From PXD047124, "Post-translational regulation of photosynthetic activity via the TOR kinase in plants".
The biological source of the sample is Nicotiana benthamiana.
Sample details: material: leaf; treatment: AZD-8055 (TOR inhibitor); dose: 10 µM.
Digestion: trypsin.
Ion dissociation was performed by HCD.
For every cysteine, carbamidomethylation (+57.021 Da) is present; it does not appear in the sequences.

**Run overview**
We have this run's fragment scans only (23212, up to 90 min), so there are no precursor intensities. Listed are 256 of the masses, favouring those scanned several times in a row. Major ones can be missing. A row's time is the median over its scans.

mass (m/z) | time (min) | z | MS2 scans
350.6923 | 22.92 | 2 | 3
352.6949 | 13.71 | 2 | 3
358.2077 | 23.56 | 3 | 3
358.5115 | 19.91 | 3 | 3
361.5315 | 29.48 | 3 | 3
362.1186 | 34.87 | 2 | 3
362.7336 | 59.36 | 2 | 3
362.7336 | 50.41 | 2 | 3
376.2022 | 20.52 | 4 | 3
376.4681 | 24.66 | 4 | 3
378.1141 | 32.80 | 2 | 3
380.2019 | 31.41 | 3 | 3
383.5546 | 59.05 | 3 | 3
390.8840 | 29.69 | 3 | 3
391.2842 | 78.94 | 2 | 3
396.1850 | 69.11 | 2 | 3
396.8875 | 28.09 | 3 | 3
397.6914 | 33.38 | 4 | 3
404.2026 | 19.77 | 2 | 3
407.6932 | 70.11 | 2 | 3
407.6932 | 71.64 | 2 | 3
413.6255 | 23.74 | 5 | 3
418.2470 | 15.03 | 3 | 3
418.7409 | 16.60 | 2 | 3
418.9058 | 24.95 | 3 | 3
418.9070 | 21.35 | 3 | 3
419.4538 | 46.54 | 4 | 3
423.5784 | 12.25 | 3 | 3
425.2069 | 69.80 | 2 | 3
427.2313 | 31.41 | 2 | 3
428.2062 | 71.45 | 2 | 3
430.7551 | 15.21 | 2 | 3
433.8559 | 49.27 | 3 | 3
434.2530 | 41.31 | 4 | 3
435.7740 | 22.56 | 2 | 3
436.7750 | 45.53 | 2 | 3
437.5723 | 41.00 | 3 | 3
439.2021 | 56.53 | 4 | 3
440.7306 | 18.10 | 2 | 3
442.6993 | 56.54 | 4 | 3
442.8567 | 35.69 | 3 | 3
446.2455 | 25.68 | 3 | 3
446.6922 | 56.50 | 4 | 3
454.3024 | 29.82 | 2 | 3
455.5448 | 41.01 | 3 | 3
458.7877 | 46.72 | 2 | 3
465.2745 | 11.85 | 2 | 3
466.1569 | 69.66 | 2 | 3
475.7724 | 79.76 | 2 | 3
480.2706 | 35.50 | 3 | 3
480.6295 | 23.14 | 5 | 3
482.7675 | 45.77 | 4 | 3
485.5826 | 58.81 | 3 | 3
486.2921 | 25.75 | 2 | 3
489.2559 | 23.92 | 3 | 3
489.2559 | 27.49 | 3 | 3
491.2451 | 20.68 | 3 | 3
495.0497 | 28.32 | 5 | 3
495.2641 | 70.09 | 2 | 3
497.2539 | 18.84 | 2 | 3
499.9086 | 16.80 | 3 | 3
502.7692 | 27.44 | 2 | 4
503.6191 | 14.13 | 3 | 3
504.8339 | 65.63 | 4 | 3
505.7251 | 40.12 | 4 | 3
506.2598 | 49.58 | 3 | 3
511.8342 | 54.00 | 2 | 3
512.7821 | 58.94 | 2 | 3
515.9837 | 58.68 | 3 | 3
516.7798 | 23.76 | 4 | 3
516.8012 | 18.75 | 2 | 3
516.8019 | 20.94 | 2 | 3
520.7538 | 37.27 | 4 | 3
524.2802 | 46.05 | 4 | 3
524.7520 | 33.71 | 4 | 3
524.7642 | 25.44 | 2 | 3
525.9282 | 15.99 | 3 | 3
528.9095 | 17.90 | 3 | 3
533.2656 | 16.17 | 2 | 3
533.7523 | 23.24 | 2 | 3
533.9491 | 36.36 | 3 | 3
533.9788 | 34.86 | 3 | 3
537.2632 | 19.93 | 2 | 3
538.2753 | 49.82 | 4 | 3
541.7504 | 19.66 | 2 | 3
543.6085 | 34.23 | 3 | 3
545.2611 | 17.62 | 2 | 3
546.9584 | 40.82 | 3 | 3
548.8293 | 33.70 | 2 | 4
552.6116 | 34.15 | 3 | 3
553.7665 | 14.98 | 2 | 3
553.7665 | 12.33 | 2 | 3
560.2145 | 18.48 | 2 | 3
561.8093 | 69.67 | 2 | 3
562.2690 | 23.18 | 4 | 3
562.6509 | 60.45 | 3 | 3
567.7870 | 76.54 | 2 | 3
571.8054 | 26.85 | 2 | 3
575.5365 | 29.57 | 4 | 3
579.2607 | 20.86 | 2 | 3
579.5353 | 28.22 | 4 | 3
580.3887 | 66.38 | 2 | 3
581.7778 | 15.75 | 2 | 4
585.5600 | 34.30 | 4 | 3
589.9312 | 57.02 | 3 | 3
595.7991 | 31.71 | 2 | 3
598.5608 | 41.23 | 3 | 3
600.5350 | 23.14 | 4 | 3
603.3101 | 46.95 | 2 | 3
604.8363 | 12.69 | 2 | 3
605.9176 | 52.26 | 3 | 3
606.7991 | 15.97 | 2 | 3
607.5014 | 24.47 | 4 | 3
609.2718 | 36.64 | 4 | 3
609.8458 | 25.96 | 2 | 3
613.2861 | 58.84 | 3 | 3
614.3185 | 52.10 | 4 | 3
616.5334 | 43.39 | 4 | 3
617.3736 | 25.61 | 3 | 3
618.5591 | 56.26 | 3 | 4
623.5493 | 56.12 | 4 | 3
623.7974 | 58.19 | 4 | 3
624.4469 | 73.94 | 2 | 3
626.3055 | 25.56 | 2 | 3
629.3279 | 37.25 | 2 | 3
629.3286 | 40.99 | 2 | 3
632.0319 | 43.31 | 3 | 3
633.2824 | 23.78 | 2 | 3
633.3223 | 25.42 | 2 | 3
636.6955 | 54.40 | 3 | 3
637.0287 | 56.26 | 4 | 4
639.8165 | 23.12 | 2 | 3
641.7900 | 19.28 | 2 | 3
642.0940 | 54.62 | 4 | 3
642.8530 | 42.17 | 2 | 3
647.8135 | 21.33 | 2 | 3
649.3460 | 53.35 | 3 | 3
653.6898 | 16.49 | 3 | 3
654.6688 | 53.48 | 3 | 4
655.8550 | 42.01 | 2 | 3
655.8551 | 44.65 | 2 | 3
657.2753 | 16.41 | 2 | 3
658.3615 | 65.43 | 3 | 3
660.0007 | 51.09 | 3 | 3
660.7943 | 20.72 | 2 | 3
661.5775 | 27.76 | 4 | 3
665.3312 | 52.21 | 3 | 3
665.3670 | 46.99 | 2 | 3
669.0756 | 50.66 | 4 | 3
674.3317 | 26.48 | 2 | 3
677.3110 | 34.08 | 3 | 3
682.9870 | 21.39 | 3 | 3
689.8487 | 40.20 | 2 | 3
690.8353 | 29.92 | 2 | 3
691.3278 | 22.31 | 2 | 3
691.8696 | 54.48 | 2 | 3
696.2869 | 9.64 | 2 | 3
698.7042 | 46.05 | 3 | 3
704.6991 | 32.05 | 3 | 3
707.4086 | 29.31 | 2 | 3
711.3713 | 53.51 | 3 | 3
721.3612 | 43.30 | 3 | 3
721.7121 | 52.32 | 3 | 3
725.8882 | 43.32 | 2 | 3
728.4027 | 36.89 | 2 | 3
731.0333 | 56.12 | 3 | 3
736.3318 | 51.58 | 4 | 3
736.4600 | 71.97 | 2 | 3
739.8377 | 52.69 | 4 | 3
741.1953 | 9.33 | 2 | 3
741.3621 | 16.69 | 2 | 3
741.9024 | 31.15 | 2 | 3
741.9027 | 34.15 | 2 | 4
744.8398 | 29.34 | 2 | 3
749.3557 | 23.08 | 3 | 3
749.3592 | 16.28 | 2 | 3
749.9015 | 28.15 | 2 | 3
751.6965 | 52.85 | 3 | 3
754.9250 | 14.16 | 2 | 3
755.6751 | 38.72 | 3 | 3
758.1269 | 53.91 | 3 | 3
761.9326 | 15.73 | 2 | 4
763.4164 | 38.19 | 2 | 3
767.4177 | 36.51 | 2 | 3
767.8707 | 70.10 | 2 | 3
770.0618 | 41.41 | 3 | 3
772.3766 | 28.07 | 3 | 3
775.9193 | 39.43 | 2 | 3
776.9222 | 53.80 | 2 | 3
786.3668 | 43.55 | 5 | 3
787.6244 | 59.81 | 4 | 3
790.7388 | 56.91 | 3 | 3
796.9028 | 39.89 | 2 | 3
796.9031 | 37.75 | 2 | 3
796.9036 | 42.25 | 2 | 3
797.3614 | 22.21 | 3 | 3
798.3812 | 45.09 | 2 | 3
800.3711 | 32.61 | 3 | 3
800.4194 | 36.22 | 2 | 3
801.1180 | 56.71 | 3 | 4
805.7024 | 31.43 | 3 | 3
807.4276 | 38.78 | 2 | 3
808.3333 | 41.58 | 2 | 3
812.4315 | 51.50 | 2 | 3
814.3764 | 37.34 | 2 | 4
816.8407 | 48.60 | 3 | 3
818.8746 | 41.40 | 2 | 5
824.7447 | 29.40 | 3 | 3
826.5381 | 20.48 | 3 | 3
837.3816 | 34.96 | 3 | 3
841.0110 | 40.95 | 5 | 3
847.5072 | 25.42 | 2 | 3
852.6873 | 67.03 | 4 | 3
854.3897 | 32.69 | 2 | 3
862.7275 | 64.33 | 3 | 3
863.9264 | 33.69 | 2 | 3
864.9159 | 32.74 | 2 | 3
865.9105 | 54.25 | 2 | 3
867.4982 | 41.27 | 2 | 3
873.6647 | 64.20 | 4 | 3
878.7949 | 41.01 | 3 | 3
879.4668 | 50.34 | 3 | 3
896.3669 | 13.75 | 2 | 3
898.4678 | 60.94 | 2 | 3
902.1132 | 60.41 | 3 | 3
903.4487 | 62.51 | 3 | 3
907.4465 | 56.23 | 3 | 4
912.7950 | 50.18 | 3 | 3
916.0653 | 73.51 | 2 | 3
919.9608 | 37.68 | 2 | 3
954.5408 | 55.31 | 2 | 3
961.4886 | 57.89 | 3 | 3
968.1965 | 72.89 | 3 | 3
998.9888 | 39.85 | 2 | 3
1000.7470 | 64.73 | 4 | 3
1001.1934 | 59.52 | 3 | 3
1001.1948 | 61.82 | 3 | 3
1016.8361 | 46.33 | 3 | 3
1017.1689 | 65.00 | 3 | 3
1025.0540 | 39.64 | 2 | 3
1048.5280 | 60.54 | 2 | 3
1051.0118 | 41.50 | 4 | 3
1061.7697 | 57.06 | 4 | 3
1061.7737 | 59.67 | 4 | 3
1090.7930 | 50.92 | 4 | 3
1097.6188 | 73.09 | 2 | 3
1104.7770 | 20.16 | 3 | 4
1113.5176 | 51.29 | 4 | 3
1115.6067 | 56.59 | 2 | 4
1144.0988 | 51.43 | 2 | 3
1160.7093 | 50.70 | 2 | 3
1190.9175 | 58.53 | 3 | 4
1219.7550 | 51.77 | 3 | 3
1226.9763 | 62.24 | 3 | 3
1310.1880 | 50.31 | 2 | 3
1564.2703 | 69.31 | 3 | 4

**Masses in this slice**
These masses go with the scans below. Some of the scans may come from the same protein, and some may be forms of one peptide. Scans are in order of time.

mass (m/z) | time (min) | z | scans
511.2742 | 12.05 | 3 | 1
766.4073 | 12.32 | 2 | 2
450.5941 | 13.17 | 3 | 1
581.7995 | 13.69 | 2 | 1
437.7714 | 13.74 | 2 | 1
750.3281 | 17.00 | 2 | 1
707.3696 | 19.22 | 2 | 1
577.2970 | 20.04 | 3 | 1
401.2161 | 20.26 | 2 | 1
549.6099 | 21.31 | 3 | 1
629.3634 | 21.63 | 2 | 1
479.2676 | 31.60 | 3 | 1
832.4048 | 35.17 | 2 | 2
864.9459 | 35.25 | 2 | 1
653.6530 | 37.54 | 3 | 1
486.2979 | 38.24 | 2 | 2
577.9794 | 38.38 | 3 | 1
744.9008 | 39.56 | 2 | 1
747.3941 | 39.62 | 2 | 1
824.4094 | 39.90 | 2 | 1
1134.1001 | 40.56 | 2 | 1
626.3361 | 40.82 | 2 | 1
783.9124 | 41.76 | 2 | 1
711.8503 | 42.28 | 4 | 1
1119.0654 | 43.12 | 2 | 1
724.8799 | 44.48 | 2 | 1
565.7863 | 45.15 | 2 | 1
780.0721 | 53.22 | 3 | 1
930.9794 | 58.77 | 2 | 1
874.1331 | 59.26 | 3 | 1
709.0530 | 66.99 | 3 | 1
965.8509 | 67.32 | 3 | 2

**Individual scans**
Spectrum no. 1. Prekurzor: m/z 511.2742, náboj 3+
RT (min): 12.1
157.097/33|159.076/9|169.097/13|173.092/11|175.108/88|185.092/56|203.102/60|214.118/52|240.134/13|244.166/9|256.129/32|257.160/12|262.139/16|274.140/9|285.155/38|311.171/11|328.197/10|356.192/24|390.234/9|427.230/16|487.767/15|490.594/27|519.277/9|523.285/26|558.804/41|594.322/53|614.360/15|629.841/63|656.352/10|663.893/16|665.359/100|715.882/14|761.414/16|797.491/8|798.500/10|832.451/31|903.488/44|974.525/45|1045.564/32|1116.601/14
Candidate: TTAAAAAAAANKEKDK - firm, 99%
Ion assignments: 262.139 [y2 +DK], 390.234 [y3 +K], 519.277 [y4 +E], 761.414 [y6 +NK], 832.451 [y7 +A], 903.488 [y8 +A], 974.525 [y9 +A], 487.767 [y9^2+], 1045.564 [y10 +A], 523.285 [y10^2+], 1116.601 [y11 +A], 558.804 [y11^2+], 594.322 [y12^2+ +A], 629.841 [y13^2+ +A], 665.359 [y14^2+ +A], 715.882 [y15^2+ +T], 203.102 [b2 +TT], 274.140 [b3 +A], 656.352 [y14-H2O^2+], 185.092 [b2-H2O], 256.129 [b3-H2O], 175.108 [a2], 173.092 [internal TA], 214.118 [internal AAA], 285.155 [internal AAAA]

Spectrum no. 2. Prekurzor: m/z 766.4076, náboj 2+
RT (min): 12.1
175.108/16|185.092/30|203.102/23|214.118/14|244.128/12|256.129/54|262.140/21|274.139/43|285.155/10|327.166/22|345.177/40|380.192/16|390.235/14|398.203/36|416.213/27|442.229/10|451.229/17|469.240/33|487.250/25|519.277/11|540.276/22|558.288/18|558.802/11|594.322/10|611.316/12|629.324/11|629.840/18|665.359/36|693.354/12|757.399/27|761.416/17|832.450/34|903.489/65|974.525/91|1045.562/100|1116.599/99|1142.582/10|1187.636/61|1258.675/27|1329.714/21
Same neutral mass as scan 1, at another charge and at about the same time. The peaks in common include that scan's y8, y9, y10, y11, y11^2+, y12^2+, y13^2+ and y14^2+.
Candidate: TTAAAAAAAANKEKDK - firm, 99%
Ion assignments: 262.140 [y2 +DK], 390.235 [y3 +K], 519.277 [y4 +E], 761.416 [y6 +NK], 832.450 [y7 +A], 903.489 [y8 +A], 974.525 [y9 +A], 1045.562 [y10 +A], 1116.599 [y11 +A], 558.802 [y11^2+], 1187.636 [y12 +A], 594.322 [y12^2+], 1258.675 [y13 +A], 629.840 [y13^2+], 1329.714 [y14 +A], 665.359 [y14^2+], 203.102 [b2 +TT], 274.139 [b3 +A], 345.177 [b4 +A], 416.213 [b5 +A], 487.250 [b6 +A], 558.288 [b7 +A], 629.324 [b8 +A], 1142.582 [b13], 693.354 [b15^2+ +KD], 244.128 [y2-H2O], 185.092 [b2-H2O], 256.129 [b3-H2O], 327.166 [b4-H2O], 398.203 [b5-H2O], 469.240 [b6-H2O], 540.276 [b7-H2O], 611.316 [b8-H2O], 175.108 [a2], 757.399 [precursor-H2O^2+], 214.118 [internal AAA], 285.155 [internal AAAA]

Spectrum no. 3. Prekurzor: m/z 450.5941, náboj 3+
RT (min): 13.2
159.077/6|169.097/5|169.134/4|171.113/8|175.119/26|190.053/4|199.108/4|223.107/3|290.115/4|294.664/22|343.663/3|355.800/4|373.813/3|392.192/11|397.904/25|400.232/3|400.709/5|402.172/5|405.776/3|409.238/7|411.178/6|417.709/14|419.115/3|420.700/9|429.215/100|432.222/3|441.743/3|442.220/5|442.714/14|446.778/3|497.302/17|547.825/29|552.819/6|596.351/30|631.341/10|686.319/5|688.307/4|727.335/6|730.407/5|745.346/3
Candidate: SAPTTGGVK(me)KPHR - tentative, 45%; or SAPTTGGVKK(me)PHR - tentative, 45%; or none of these - speculative, 10%
Ion assignments for the leading candidate: 175.119 [y1 +R], 446.778 [y8^2+], 497.302 [y9^2+ +T], 547.825 [y10^2+ +T], 596.351 [y11^2+ +P], 397.904 [y11^3+], 159.077 [b2 +SA]

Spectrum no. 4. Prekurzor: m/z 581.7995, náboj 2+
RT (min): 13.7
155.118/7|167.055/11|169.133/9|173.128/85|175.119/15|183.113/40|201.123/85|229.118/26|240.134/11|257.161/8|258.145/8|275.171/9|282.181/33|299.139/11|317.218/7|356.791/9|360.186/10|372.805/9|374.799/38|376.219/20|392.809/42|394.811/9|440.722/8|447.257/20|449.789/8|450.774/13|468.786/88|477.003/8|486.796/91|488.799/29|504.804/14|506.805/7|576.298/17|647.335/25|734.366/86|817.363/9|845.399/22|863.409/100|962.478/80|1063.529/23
Candidate: VTVESAEATQK - firm, 99%
Ion assignments: 275.171 [y2 +QK], 376.219 [y3 +T], 447.257 [y4 +A], 576.298 [y5 +E], 647.335 [y6 +A], 734.366 [y7 +S], 863.409 [y8 +E], 962.478 [y9 +V], 1063.529 [y10 +T], 201.123 [b2 +VT], 257.161 [y2-H2O], 258.145 [y2-NH3], 845.399 [y8-H2O], 183.113 [b2-H2O], 282.181 [b3-H2O], 173.128 [a2], 229.118 [internal VE]

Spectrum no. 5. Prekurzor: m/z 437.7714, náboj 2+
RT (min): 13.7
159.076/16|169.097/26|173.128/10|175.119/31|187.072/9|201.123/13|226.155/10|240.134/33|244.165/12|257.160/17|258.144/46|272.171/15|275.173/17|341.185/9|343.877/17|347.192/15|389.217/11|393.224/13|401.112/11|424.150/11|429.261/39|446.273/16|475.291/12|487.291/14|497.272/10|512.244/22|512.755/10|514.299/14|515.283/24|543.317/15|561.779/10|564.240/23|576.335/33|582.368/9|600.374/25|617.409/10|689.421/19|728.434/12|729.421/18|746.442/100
Candidate: KGITSLQK - firm, 99%
Ion assignments: 275.173 [y2 +QK], 475.291 [y4 +SL], 576.335 [y5 +T], 689.421 [y6 +I], 746.442 [y7 +G], 487.291 [b5], 600.374 [b6 +L], 728.434 [b7 +Q], 257.160 [y2-H2O], 258.144 [y2-NH3], 729.421 [y7-NH3], 169.097 [b2-NH3], 582.368 [b6-H2O], 429.261 [precursor-NH3^2+], 173.128 [internal SL-CO], 201.123 [internal SL]

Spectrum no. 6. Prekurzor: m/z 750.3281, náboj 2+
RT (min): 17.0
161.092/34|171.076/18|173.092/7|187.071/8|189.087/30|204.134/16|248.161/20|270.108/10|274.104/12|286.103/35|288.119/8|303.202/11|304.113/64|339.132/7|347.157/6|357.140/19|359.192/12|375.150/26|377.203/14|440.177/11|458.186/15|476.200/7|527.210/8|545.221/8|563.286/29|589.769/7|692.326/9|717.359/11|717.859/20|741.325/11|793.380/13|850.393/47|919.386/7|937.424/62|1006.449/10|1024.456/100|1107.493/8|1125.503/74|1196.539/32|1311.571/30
Candidate: TSDATSSGTEWETK - fair, 75%; or none of these - speculative, 25%
Ion assignments: 248.161 [y2 +TK], 377.203 [y3 +E], 563.286 [y4 +W], 692.326 [y5 +E], 793.380 [y6 +T], 850.393 [y7 +G], 937.424 [y8 +S], 1024.456 [y9 +S], 1125.503 [y10 +T], 1196.539 [y11 +A], 1311.571 [y12 +D], 189.087 [b2 +TS], 304.113 [b3 +D], 375.150 [b4 +A], 476.200 [b5 +T], 359.192 [y3-H2O], 1006.449 [y9-H2O], 1107.493 [y10-H2O], 589.769 [y11-H2O^2+], 171.076 [b2-H2O], 286.103 [b3-H2O], 357.140 [b4-H2O], 458.186 [b5-H2O], 545.221 [b6-H2O], 161.092 [a2], 347.157 [a4], 741.325 [precursor-H2O^2+], 173.092 [internal AT], 187.071 [internal DA], 270.108 [internal DAT-H2O], 274.104 [internal SDA], 288.119 [internal DAT]

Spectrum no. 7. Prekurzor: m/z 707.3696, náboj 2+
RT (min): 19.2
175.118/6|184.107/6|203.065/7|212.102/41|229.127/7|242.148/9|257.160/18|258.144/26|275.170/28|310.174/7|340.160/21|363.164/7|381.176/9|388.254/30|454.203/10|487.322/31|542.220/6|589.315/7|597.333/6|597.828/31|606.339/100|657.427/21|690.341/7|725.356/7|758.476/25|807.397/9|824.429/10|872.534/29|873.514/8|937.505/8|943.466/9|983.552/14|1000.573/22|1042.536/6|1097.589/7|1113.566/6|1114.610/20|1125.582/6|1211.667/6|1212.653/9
Candidate: SDPNQNTGIVIQK - firm, 99%
Ion assignments: 275.170 [y2 +QK], 388.254 [y3 +I], 487.322 [y4 +V], 657.427 [y6 +GI], 758.476 [y7 +T], 1000.573 [y9 +QN], 1114.610 [y10 +N], 1211.667 [y11 +P], 606.339 [y11^2+], 203.065 [b2 +SD], 542.220 [b5 +PNQ], 257.160 [y2-H2O], 258.144 [y2-NH3], 983.552 [y9-NH3], 1097.589 [y10-NH3], 597.333 [y11-H2O^2+], 597.828 [y11-NH3^2+], 184.107 [internal PN-CO], 212.102 [internal PN], 242.148 [internal IQ], 340.160 [internal PNQ], 454.203 [internal PNQN]

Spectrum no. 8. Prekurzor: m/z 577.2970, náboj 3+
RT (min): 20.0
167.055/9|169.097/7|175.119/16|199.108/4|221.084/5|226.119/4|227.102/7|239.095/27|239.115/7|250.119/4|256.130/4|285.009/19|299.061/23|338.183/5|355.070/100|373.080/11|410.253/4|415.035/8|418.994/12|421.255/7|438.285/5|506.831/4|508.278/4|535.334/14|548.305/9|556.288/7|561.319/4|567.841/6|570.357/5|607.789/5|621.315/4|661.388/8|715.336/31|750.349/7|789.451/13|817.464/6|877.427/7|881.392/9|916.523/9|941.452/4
Candidate: DRVETNPEQLTAASAK - good, 90%
Ion assignments: 548.305 [y6], 661.388 [y7 +L], 789.451 [y8 +Q], 508.278 [y10^2+ +PE], 715.336 [b6], 556.288 [y11-H2O^2+]

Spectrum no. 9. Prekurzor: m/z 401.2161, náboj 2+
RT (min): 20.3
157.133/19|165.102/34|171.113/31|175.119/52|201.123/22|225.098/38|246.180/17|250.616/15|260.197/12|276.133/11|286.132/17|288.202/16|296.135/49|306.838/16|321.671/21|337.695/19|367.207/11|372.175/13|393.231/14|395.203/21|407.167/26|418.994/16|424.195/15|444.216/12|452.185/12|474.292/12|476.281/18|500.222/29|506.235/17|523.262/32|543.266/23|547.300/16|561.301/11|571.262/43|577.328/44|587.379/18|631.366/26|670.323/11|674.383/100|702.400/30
Candidate: no confident match

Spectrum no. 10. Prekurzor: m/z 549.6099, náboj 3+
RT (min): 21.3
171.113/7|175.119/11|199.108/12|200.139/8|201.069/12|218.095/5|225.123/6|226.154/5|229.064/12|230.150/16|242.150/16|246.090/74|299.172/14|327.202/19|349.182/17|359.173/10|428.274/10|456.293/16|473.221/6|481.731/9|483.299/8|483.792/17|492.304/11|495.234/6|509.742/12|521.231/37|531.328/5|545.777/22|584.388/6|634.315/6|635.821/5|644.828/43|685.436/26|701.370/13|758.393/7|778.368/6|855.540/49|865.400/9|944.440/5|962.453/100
Candidate: MNLPTKPSGSIGDSSR - firm, 99%
Ion assignments: 175.119 [y1 +R], 349.182 [y3 +SS], 521.231 [y5 +GD], 634.315 [y6 +I], 778.368 [y8 +GS], 865.400 [y9 +S], 962.453 [y10 +P], 481.731 [y10^2+], 545.777 [y11^2+ +K], 644.828 [y13^2+ +PT], 701.370 [y14^2+ +L], 758.393 [y15^2+ +N], 246.090 [b2 +MN], 359.173 [b3 +L], 944.440 [y10-H2O], 473.221 [y10-NH3^2+], 635.821 [y13-H2O^2+], 229.064 [b2-NH3], 218.095 [a2], 171.113 [internal IG], 199.108 [internal PT], 226.154 [internal KP], 230.150 [internal TK], 327.202 [internal PTK]

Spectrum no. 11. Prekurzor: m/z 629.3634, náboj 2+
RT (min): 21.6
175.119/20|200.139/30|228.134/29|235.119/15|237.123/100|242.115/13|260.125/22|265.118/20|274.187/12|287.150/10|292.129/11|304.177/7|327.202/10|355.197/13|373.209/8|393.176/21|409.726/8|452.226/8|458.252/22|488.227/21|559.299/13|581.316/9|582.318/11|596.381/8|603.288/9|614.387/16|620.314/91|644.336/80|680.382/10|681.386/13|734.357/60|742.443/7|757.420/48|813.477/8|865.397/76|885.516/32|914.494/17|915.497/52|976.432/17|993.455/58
Candidate: SATLKLPSGEVR - firm, 99%
Ion assignments: 175.119 [y1 +R], 274.187 [y2 +V], 644.336 [y6], 757.420 [y7 +L], 885.516 [y8 +K], 260.125 [b3 +SAT], 373.209 [b4 +L], 614.387 [b6 +KL], 242.115 [b3-H2O], 355.197 [b4-H2O], 596.381 [b6-H2O]
Likely interfering peptide: TYQMNPANYR, 2+, precursor 629.29. Ions: 265.118 [b2], 393.176 [b3], 452.226 [y3], 620.314 [y5], 734.357 [y6], 865.397 [y7], 993.455 [y8]

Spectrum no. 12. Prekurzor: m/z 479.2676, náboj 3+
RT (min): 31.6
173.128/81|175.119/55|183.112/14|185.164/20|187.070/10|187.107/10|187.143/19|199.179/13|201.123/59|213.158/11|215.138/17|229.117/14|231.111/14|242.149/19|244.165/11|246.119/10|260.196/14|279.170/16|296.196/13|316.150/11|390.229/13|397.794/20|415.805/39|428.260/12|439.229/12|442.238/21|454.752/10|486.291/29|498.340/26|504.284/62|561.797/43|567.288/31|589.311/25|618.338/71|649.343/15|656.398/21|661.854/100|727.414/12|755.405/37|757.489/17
Candidate: LSLDVEIATYRR - firm, 99%
Ion assignments: 175.119 [y1 +R], 390.229 [y6^2+], 454.752 [y7^2+ +E], 504.284 [y8^2+ +V], 561.797 [y9^2+ +D], 618.338 [y10^2+ +L], 661.854 [y11^2+ +S], 201.123 [b2 +LS], 649.343 [y5-NH3], 183.112 [b2-H2O], 296.196 [b3-H2O], 173.128 [a2], 229.117 [internal LD], 316.150 [internal SLD]

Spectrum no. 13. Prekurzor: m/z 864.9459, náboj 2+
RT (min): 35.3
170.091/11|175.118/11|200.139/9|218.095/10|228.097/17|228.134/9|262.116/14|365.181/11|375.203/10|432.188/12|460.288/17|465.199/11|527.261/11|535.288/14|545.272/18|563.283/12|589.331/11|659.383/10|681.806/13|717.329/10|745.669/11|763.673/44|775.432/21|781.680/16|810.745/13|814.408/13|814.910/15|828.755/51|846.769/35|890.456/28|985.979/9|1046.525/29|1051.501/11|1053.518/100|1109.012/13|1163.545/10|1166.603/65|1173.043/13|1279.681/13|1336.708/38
Candidate: STGFGLIYDSVENAKK - firm, 99%
Ion assignments: 460.288 [y4], 589.331 [y5 +E], 775.432 [y7 +SV], 890.456 [y8 +D], 1053.518 [y9 +Y], 527.261 [y9^2+], 1166.603 [y10 +I], 1279.681 [y11 +L], 1336.708 [y12 +G], 563.283 [b6], 228.097 [b3-H2O], 432.188 [b5-H2O], 545.272 [b6-H2O], 535.288 [a6], 200.139 [internal AK], 262.116 [internal GFG], 375.203 [internal GFGL], 465.199 [internal YDSV]

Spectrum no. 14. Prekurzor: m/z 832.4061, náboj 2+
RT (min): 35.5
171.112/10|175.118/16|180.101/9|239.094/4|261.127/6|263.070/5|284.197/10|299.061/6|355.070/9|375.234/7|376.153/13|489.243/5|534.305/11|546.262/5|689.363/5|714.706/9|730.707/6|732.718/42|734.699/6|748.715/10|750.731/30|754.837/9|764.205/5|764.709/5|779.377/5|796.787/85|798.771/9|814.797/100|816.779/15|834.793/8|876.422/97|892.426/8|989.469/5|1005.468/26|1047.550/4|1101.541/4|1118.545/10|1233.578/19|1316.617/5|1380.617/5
Candidate: AVLM(ox)DLEPGTMDSIR - firm, 99%
Ion assignments: 175.118 [y1 +R], 375.234 [y3 +SI], 779.377 [y7], 876.422 [y8 +P], 1005.468 [y9 +E], 1118.545 [y10 +L], 1233.578 [y11 +D], 1380.617 [y12 +M(ox)], 171.112 [b2 +AV], 284.197 [b3 +L], 546.262 [b5 +M(ox)D], 1101.541 [y10-NH3], 1316.617 [y12-CH4SO], 376.153 [internal LM(ox)D]

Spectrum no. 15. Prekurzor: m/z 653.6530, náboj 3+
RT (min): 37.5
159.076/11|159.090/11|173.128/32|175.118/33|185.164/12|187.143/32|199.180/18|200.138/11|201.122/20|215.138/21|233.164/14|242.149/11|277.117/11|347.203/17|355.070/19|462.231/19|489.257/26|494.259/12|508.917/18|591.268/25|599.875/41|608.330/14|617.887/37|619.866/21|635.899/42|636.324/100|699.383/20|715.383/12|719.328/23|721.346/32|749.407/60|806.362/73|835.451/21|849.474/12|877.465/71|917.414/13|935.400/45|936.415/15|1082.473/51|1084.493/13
Candidate: RNFAFIQFESQEDATR - firm, 99%
Ion assignments: 175.118 [y1 +R], 347.203 [y3 +AT], 462.231 [y4 +D], 591.268 [y5 +E], 719.328 [y6 +Q], 806.362 [y7 +S], 935.400 [y8 +E], 1082.473 [y9 +F], 489.257 [b4], 636.324 [b5 +F], 749.407 [b6 +I], 877.465 [b7 +Q], 608.330 [a5], 849.474 [a7], 242.149 [internal IQ], 277.117 [internal FE]

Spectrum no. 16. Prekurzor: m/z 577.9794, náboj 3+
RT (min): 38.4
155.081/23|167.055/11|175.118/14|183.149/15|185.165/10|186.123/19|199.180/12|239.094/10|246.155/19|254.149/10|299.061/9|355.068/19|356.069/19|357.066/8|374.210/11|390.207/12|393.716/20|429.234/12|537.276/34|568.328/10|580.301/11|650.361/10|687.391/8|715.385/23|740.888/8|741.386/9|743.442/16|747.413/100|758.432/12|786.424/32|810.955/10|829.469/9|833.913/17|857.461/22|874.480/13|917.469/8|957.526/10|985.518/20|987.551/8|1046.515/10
Candidate: SRLPGGFAAQPIFGTGR - firm, 99%
Ion assignments: 175.118 [y1 +R], 390.207 [y4 +GTG], 537.276 [y5 +F], 650.361 [y6 +I], 747.413 [y7 +P], 374.210 [y7^2+], 715.385 [b7], 786.424 [b8 +A], 393.716 [b8^2+], 857.461 [b9 +A], 429.234 [b9^2+], 985.518 [b10 +Q], 687.391 [a7], 758.432 [a8], 829.469 [a9], 957.526 [a10], 155.081 [internal PG]

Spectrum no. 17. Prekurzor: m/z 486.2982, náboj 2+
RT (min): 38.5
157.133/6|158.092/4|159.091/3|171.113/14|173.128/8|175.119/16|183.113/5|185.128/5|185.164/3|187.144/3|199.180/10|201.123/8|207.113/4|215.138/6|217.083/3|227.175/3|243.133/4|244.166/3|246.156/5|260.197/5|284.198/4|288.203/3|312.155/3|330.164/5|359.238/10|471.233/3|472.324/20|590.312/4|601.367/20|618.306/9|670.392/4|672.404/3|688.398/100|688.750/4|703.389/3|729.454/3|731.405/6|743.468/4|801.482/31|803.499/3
Candidate: GLISEIIAR - firm, 99%
Ion assignments: 175.119 [y1 +R], 246.156 [y2 +A], 359.238 [y3 +I], 472.324 [y4 +I], 601.367 [y5 +E], 688.398 [y6 +S], 801.482 [y7 +I], 171.113 [b2 +GL], 284.198 [b3 +I], 158.092 [y1-NH3], 670.392 [y6-H2O], 157.133 [internal IA-CO], 173.128 [internal IS-CO], 183.113 [internal IS-H2O], 185.128 [internal IA], 199.180 [internal LI-CO], 201.123 [internal IS], 215.138 [internal EI-CO], 217.083 [internal SE], 227.175 [internal LI], 243.133 [internal EI], 312.155 [internal ISE-H2O], 330.164 [internal ISE]

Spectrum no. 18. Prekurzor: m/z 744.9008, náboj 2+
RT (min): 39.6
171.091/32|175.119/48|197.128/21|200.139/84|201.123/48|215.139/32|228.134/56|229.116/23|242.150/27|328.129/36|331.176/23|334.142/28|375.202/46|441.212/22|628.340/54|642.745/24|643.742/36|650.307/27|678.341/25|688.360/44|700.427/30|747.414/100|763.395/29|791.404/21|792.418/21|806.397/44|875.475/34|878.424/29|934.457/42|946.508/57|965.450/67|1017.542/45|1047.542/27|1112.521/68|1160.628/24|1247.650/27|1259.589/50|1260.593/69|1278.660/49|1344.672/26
Candidate: LPGGFAAQPIFGTGR - firm, 99%
Ion assignments: 175.119 [y1 +R], 747.414 [y7], 875.475 [y8 +Q], 946.508 [y9 +A], 1017.542 [y10 +A], 1278.660 [y13 +GGF], 688.360 [y14^2+ +P]

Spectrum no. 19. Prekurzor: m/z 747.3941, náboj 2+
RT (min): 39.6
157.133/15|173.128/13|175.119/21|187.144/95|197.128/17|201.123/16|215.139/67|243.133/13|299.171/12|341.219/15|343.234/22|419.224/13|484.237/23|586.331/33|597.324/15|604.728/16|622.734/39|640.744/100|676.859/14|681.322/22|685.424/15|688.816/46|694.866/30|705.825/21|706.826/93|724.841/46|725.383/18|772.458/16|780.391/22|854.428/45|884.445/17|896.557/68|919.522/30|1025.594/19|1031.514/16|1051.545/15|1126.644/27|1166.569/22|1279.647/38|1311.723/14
Candidate: TILDGTLVFDSANK - good, 90%
Ion assignments: 419.224 [y4], 681.322 [y6 +FD], 780.391 [y7 +V], 1051.545 [y10 +GTL], 1166.569 [y11 +D], 1279.647 [y12 +L], 215.139 [b2 +TI], 197.128 [b2-H2O], 187.144 [a2]

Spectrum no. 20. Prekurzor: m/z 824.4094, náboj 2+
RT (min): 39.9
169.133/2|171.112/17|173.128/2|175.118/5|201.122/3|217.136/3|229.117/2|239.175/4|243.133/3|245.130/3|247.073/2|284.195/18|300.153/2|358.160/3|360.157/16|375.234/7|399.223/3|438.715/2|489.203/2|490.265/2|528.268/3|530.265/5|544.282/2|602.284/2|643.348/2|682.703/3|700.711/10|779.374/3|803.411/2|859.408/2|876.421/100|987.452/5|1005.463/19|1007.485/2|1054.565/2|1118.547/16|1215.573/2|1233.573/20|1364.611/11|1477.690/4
Against scan 14, this peptide measures about 15.99 Da lighter. Recurring here: scan 14's b3, y1, y3, y7, y8, y9, y10 and y11. Shifted by that mass: that scan's b5 to 530.265, y12 to 1364.611.
Candidate: AVLMDLEPGTMDSIR - firm, 99%
Ion assignments: 175.118 [y1 +R], 375.234 [y3 +SI], 490.265 [y4 +D], 779.374 [y7 +GTM], 876.421 [y8 +P], 438.715 [y8^2+], 1005.463 [y9 +E], 1118.547 [y10 +L], 1233.573 [y11 +D], 1364.611 [y12 +M], 1477.690 [y13 +L], 171.112 [b2 +AV], 284.195 [b3 +L], 530.265 [b5 +MD], 643.348 [b6 +L], 987.452 [y9-H2O], 1215.573 [y11-H2O], 173.128 [internal SI-CO], 201.122 [internal SI], 217.136 [internal LM-CO], 229.117 [internal DL], 243.133 [internal LE], 245.130 [internal LM], 247.073 [internal MD], 358.160 [internal DLE], 360.157 [internal LMD], 489.203 [internal MDLE]

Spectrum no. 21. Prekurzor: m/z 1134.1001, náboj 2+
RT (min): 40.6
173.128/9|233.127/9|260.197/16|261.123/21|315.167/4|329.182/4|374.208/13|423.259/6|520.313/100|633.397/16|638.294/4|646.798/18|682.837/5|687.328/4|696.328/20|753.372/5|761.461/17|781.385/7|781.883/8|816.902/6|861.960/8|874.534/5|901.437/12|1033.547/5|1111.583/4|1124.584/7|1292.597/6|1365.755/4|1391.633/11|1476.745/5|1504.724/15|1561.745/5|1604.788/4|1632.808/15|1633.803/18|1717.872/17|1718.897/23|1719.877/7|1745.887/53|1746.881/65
Candidate: TVQVDRSDYNNVIGALPYLK selected as M+2 - firm, 99%
Ion assignments: 260.197 [y2 +LK], 423.259 [y3 +Y], 520.313 [y4 +P], 633.397 [y5 +L], 761.461 [y7 +GA], 874.534 [y8 +I], 861.960 [y15^2+], 329.182 [b3 +TVQ], 901.437 [b8], 1292.597 [b11 +YNN], 646.798 [b11^2+], 1391.633 [b12 +V], 696.328 [b12^2+], 1504.724 [b13 +I], 1561.745 [b14 +G], 781.385 [b14^2+], 1632.808 [b15 +A], 816.902 [b15^2+], 1745.887 [b16 +L], 638.294 [b11-NH3^2+], 687.328 [b12-H2O^2+], 173.128 [a2], 1476.745 [a13], 1124.584 [precursor-NH3^2+], 233.127 [internal PY-CO], 261.123 [internal PY], 374.208 [internal LPY], 781.883 [b14^2+ isotope], 1633.803 [b15 isotope], 1746.881 [b16 isotope]

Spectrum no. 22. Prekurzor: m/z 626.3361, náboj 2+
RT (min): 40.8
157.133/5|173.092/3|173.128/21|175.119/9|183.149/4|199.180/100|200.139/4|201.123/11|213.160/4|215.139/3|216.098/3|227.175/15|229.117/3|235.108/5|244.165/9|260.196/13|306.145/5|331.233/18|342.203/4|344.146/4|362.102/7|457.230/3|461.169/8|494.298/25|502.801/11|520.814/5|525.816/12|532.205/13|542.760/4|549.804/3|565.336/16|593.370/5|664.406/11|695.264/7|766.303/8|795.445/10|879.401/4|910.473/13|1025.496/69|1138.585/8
Candidate: LIDDMVAYALK - firm, 99%
Ion assignments: 260.196 [y2 +LK], 331.233 [y3 +A], 494.298 [y4 +Y], 565.336 [y5 +A], 664.406 [y6 +V], 795.445 [y7 +M], 910.473 [y8 +D], 1025.496 [y9 +D], 1138.585 [y10 +I], 227.175 [b2 +LI], 342.203 [b3 +D], 457.230 [b4 +D], 199.180 [a2], 201.123 [internal ID-CO], 229.117 [internal ID], 235.108 [internal AY], 306.145 [internal AYA], 344.146 [internal IDD], 362.102 [internal DDM], 461.169 [internal DDMV]

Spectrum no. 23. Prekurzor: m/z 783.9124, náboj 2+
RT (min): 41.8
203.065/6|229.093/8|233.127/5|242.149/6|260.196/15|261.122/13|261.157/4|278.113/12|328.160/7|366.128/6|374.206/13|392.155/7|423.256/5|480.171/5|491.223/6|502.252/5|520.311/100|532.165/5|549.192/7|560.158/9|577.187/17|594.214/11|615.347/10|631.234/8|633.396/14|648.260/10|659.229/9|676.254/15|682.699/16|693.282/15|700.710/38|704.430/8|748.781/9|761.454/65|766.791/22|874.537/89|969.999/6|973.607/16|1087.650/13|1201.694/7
Candidate: SDYNNVIGALPYLK - firm, 99%
Ion assignments: 260.196 [y2 +LK], 423.256 [y3 +Y], 520.311 [y4 +P], 633.396 [y5 +L], 704.430 [y6 +A], 761.454 [y7 +G], 874.537 [y8 +I], 973.607 [y9 +V], 1087.650 [y10 +N], 1201.694 [y11 +N], 203.065 [b2 +SD], 366.128 [b3 +Y], 480.171 [b4 +N], 594.214 [b5 +N], 693.282 [b6 +V], 577.187 [b5-NH3], 676.254 [b6-NH3], 229.093 [internal NN], 233.127 [internal PY-CO], 242.149 [internal IGA], 261.122 [internal PY], 278.113 [internal YN], 328.160 [internal NNV], 374.206 [internal LPY], 392.155 [internal YNN], 491.223 [internal YNNV]

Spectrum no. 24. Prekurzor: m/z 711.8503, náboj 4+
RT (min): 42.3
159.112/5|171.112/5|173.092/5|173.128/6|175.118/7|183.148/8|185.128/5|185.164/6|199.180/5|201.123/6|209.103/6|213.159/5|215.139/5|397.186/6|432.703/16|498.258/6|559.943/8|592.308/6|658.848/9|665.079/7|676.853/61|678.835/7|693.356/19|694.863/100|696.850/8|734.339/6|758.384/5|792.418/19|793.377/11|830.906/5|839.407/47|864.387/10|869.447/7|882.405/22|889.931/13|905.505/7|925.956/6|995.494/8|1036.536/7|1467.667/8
Candidate: AHTDWVTAIATPIDNSDMIVTSSRDK - good, 90%
Ion assignments: 592.308 [y5], 693.356 [y6 +T], 792.418 [y7 +V], 905.505 [y8 +I], 1036.536 [y9 +M], 1467.667 [y13], 734.339 [y13^2+], 839.407 [y15^2+ +PI], 559.943 [y15^3+], 889.931 [y16^2+ +T], 209.103 [b2 +AH], 882.405 [b8], 995.494 [b9 +I], 498.258 [b9^2+], 830.906 [y15-NH3^2+], 397.186 [b7-H2O^2+], 864.387 [b8-H2O], 432.703 [b8-H2O^2+], 173.092 [internal TA], 173.128 [internal VT-CO], 185.128 [internal AI], 185.164 [internal IV-CO], 201.123 [internal VT], 213.159 [internal IV]

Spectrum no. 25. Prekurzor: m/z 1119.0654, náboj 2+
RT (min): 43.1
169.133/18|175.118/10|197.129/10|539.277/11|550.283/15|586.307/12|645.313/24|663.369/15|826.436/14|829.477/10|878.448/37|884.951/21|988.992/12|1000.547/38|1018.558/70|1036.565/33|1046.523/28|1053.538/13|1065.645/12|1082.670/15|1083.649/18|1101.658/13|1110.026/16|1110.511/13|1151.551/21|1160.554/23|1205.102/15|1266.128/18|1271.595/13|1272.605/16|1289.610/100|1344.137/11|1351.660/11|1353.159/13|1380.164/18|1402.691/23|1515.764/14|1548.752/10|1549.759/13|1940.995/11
Candidate: unassigned

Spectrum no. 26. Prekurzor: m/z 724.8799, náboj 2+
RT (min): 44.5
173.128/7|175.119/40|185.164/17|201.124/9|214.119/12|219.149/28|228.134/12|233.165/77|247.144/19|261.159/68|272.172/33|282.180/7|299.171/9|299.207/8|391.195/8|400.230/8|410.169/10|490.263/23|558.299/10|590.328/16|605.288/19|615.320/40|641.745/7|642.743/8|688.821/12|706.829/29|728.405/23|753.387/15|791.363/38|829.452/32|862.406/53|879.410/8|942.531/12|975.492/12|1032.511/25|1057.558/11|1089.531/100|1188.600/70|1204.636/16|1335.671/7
Candidate: IFVGGLAWDVTDR - firm, 99%
Ion assignments: 175.119 [y1 +R], 391.195 [y3 +TD], 490.263 [y4 +V], 605.288 [y5 +D], 791.363 [y6 +W], 862.406 [y7 +A], 975.492 [y8 +L], 1032.511 [y9 +G], 1089.531 [y10 +G], 1188.600 [y11 +V], 1335.671 [y12 +F], 261.159 [b2 +IF], 233.165 [a2], 173.128 [internal VT-CO], 201.124 [internal VT], 214.119 [internal VGG], 219.149 [internal FV-CO], 228.134 [internal GGL], 247.144 [internal FV], 299.171 [internal GGLA]

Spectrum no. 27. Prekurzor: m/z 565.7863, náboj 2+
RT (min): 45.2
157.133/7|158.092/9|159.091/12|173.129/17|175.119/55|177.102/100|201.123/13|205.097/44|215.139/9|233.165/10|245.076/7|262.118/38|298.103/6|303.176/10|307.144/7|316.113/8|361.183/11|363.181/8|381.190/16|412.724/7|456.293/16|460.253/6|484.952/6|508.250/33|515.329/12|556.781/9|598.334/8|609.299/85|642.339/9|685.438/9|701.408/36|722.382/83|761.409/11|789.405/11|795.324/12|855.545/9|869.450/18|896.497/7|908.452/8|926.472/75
Candidate: GFGFLTFADR - firm, 99%
Ion assignments: 175.119 [y1 +R], 361.183 [y3 +AD], 508.250 [y4 +F], 609.299 [y5 +T], 722.382 [y6 +L], 869.450 [y7 +F], 926.472 [y8 +G], 205.097 [b2 +GF], 262.118 [b3 +G], 158.092 [y1-NH3], 177.102 [a2], 556.781 [precursor-H2O^2+], 215.139 [internal LT]

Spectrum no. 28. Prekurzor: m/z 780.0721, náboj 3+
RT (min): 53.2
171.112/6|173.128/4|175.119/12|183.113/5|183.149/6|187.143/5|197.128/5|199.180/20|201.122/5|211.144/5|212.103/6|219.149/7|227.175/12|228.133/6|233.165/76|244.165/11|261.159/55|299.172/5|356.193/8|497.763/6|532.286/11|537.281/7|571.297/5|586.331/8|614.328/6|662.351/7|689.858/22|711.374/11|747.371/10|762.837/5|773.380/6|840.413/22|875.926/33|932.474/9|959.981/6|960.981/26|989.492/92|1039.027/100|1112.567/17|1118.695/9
Candidate: IFVGGLAWDVTDRQLESAFGR selected as M+1 - firm, 99%
Ion assignments: 175.119 [y1 +R], 537.281 [y5], 532.286 [y9^2+], 689.858 [y12^2+ +VTD], 747.371 [y13^2+ +D], 840.413 [y14^2+ +W], 875.926 [y15^2+ +A], 932.474 [y16^2+ +L], 960.981 [y17^2+ +G], 989.492 [y18^2+ +G], 1039.027 [y19^2+ +V], 1112.567 [y20^2+ +F], 261.159 [b2 +IF], 233.165 [a2], 171.112 [internal GL], 173.128 [internal VT-CO], 183.113 [internal VT-H2O], 201.122 [internal VT], 228.133 [internal GGL], 299.172 [internal GGLA]

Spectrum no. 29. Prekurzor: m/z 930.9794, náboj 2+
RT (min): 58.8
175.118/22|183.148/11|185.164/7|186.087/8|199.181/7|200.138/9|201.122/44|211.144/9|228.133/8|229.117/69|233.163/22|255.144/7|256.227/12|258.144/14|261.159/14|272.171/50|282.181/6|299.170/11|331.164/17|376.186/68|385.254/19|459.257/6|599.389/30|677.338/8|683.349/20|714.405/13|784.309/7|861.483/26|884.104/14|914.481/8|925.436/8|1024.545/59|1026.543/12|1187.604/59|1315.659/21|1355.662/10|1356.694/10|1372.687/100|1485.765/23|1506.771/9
Candidate: DLFLGQYYFDTLLPR - firm, 99%
Ion assignments: 175.118 [y1 +R], 272.171 [y2 +P], 385.254 [y3 +L], 599.389 [y5 +TL], 714.405 [y6 +D], 861.483 [y7 +F], 1024.545 [y8 +Y], 1187.604 [y9 +Y], 1315.659 [y10 +Q], 1372.687 [y11 +G], 1485.765 [y12 +L], 229.117 [b2 +DL], 376.186 [b3 +F], 255.144 [y2-NH3], 1355.662 [y11-NH3], 201.122 [a2], 183.148 [internal LP-CO], 186.087 [internal GQ], 211.144 [internal LP], 233.163 [internal LF-CO], 261.159 [internal LF], 299.170 [internal LGQ]

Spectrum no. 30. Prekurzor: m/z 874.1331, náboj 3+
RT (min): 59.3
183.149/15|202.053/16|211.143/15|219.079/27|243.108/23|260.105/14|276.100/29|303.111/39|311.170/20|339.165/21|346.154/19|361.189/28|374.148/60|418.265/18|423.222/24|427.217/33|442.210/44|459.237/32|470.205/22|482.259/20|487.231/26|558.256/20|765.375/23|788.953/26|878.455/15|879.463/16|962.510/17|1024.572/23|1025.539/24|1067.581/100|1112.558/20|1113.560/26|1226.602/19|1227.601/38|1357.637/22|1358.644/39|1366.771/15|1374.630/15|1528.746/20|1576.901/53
Candidate: MGNALPLTDMPLGTAIHNIEITLGK - good, 90%
Ion assignments: 418.265 [y4], 1024.572 [y9], 1366.771 [y13], 1576.901 [y15 +PL], 788.953 [y15^2+], 962.510 [y18^2+ +TDM], 1067.581 [y20^2+ +PL], 303.111 [b3 +MGN], 374.148 [b4 +A], 487.231 [b5 +L], 470.205 [b5-NH3], 346.154 [a4], 459.237 [a5], 243.108 [internal GNA], 427.217 [internal PLTD], 558.256 [internal PLTDM]

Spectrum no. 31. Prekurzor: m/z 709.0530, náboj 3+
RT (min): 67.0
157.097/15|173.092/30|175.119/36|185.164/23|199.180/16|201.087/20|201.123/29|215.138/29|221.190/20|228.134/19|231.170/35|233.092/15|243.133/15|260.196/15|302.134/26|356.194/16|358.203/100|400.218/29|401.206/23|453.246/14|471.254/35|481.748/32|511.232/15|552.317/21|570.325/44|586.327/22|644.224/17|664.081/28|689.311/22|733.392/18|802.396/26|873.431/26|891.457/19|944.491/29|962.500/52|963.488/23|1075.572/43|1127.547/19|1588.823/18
Candidate: VGATAAVYSAAILEYLTAEVL - firm, 99%
Ion assignments: 231.170 [y2 +VL], 157.097 [b2 +VG], 228.134 [b3 +A], 400.218 [b5 +TA], 471.254 [b6 +A], 570.325 [b7 +V], 733.392 [b8 +Y], 891.457 [b10 +SA], 962.500 [b11 +A], 1075.572 [b12 +I], 453.246 [b6-H2O], 552.317 [b7-H2O], 944.491 [b11-H2O], 173.092 [internal AT], 201.087 [internal AE], 215.138 [internal LT], 243.133 [internal LE], 302.134 [internal TAE], 401.206 [internal TAEV]

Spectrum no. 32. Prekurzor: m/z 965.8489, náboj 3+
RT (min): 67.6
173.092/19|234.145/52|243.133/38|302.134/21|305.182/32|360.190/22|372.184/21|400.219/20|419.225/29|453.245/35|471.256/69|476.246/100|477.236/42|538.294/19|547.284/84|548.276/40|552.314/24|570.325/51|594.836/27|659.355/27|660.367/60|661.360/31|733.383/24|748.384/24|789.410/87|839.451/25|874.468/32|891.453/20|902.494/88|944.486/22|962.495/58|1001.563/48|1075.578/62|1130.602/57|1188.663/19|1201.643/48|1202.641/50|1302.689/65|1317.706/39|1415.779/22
Relative to scan 31, the neutral mass is about 770.39 Da heavier. The peaks in common include that scan's b5, b6, b7, b8, b10, b11 and b12. Moved by the same mass: that scan's y2 to 1001.563 (y10 here).
Candidate: VGATAAVYSAAILEYLTAEVLELAGNASK - firm, 99%
Ion assignments: 234.145 [y2 +SK], 305.182 [y3 +A], 419.225 [y4 +N], 476.246 [y5 +G], 547.284 [y6 +A], 660.367 [y7 +L], 789.410 [y8 +E], 902.494 [y9 +L], 1001.563 [y10 +V], 1130.602 [y11 +E], 1201.643 [y12 +A], 1302.689 [y13 +T], 1415.779 [y14 +L], 400.219 [b5], 471.256 [b6 +A], 570.325 [b7 +V], 733.383 [b8 +Y], 891.453 [b10 +SA], 962.495 [b11 +A], 1075.578 [b12 +I], 1188.663 [b13 +L], 1317.706 [b14 +E], 453.245 [b6-H2O], 552.314 [b7-H2O], 944.486 [b11-H2O], 173.092 [internal AT], 243.133 [internal LE], 302.134 [internal TAE], 1202.641 [y12 isotope]

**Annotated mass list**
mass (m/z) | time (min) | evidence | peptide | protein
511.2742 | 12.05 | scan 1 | TTAAAAAAAANKEKDK | Histone H2A (A0A1U7VCM2)
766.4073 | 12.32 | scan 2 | TTAAAAAAAANKEKDK | Histone H2A (A0A1U7VCM2)
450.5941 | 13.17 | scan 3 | SAPTTGGVK(me)KPHR (site uncertain) | H3
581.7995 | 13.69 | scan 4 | VTVESAEATQK | Isocitrate dehydrogenase [NADP] (P50218)
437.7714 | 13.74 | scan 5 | KGITSLQK | Eukaryotic translation initiation factor 3 subunit I (A0A1U7WTV6)
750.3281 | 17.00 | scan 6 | TSDATSSGTEWETK (uncertain) | -
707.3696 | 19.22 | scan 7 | SDPNQNTGIVIQK | a variant or close relative of Pectinesterase (A0A1S3ZP75)
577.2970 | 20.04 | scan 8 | DRVETNPEQLTAASAK | Uncharacterized protein LOC104243764 (A0A1U7Y5S4)
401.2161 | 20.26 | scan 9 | unassigned | -
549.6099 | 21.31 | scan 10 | MNLPTKPSGSIGDSSR | Pre-mRNA-splicing factor 38 (A0A1U7W4T8)
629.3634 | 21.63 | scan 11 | SATLKLPSGEVR | rpl2-A
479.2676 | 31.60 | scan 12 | LSLDVEIATYRR | -
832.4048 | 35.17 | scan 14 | AVLM(ox)DLEPGTMDSIR | Tubulin beta chain (A0A1U7XPH3)
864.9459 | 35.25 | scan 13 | STGFGLIYDSVENAKK | 40S ribosomal protein S24 (A0A1U7XRC3)
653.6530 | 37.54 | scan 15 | RNFAFIQFESQEDATR | Serine/arginine-rich splicing factor RS31-like isoform X1 (A0A1U7YCM9)
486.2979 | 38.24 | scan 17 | GLISEIIAR | Nucleoside diphosphate kinase 3 (A0AC58SHZ7)
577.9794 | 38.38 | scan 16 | SRLPGGFAAQPIFGTGR | Small ribosomal subunit protein uS9c (A0A1U7XZR3)
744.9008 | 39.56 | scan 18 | LPGGFAAQPIFGTGR | Small ribosomal subunit protein uS9c (A0A1U7XZR3)
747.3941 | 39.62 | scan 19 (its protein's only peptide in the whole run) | TILDGTLVFDSANK | Outer envelope pore protein 24B, chloroplastic-like (A0A1U7WGG2) (rests on one peptide)
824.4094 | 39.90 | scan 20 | AVLMDLEPGTMDSIR | Tubulin beta chain (A0A1U7XPH3)
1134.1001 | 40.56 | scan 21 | TVQVDRSDYNNVIGALPYLK selected as M+2 | 50S ribosomal protein L35 (A0A1U7YMV5)
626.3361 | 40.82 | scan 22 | LIDDMVAYALK | a variant or close relative of Isocitrate dehydrogenase [NADP] (P50218)
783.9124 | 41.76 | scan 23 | SDYNNVIGALPYLK | 50S ribosomal protein L35 (A0A1U7YMV5)
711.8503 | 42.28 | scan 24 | AHTDWVTAIATPIDNSDMIVTSSRDK | Guanine nucleotide-binding protein subunit beta-like protein (A0A1U7WN71)
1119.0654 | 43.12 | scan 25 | unassigned | -
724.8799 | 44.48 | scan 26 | IFVGGLAWDVTDR | Glycine-rich RNA-binding protein GRP1A-like isoform X1 (A0A1U7Y1I7)
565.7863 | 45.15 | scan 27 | GFGFLTFADR | Glycine-rich RNA-binding protein GRP1A-like isoform X1 (A0A1U7Y1I7)
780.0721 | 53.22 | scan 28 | IFVGGLAWDVTDRQLESAFGR selected as M+1 | Glycine-rich RNA-binding protein GRP1A-like isoform X1 (A0A1U7Y1I7)
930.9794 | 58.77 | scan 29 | DLFLGQYYFDTLLPR | Pre-mRNA-splicing factor 38 (A0A1U7W4T8)
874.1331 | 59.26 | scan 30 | MGNALPLTDMPLGTAIHNIEITLGK | rpl2-A
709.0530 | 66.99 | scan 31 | VGATAAVYSAAILEYLTAEVL | Histone H2A (A0A1U7VCM2)
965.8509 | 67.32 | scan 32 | VGATAAVYSAAILEYLTAEVLELAGNASK | Histone H2A (A0A1U7VCM2)

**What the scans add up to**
- Scans 1, 2, 31 and 32: 3 peptides of Histone H2A (LOC104217304, A0A1U7VCM2, Nicotiana sylvestris). These scans cover residues 14-29 and 62-90 of its 140 residues.
- Scans 4 and 22: 2 peptides of Isocitrate dehydrogenase [NADP] (P50218, Nicotiana tabacum) or of its close relatives.
- Scans 10 and 29: 2 peptides of Pre-mRNA-splicing factor 38 (LOC104224996, A0A1U7W4T8, Nicotiana sylvestris). These scans cover residues 143-157 and 173-188 of its 435 residues.
- Scans 11 and 30: 2 peptides of Large ribosomal subunit protein uL2cz/uL2cy (rpl2-A, Q3C1N6, Nicotiana sylvestris). These scans cover residues 124-148 and 169-180 of its 274 residues.
- Scans 16 and 18: 2 peptides of Small ribosomal subunit protein uS9c (LOC104243887, A0A1U7XZR3, Nicotiana sylvestris). These scans cover residues 71-87 of its 207 residues.
- Scans 21 and 23: 2 peptides of 50S ribosomal protein L35 (LOC104246457, A0A1U7YMV5, Nicotiana sylvestris). These scans cover residues 131-150 of its 155 residues.
- Scans 26, 27 and 28: 3 peptides of Glycine-rich RNA-binding protein GRP1A-like isoform X1 (LOC104239661, A0A1U7Y1I7, Nicotiana sylvestris). These scans cover residues 10-30 and 50-59 of its 282 residues.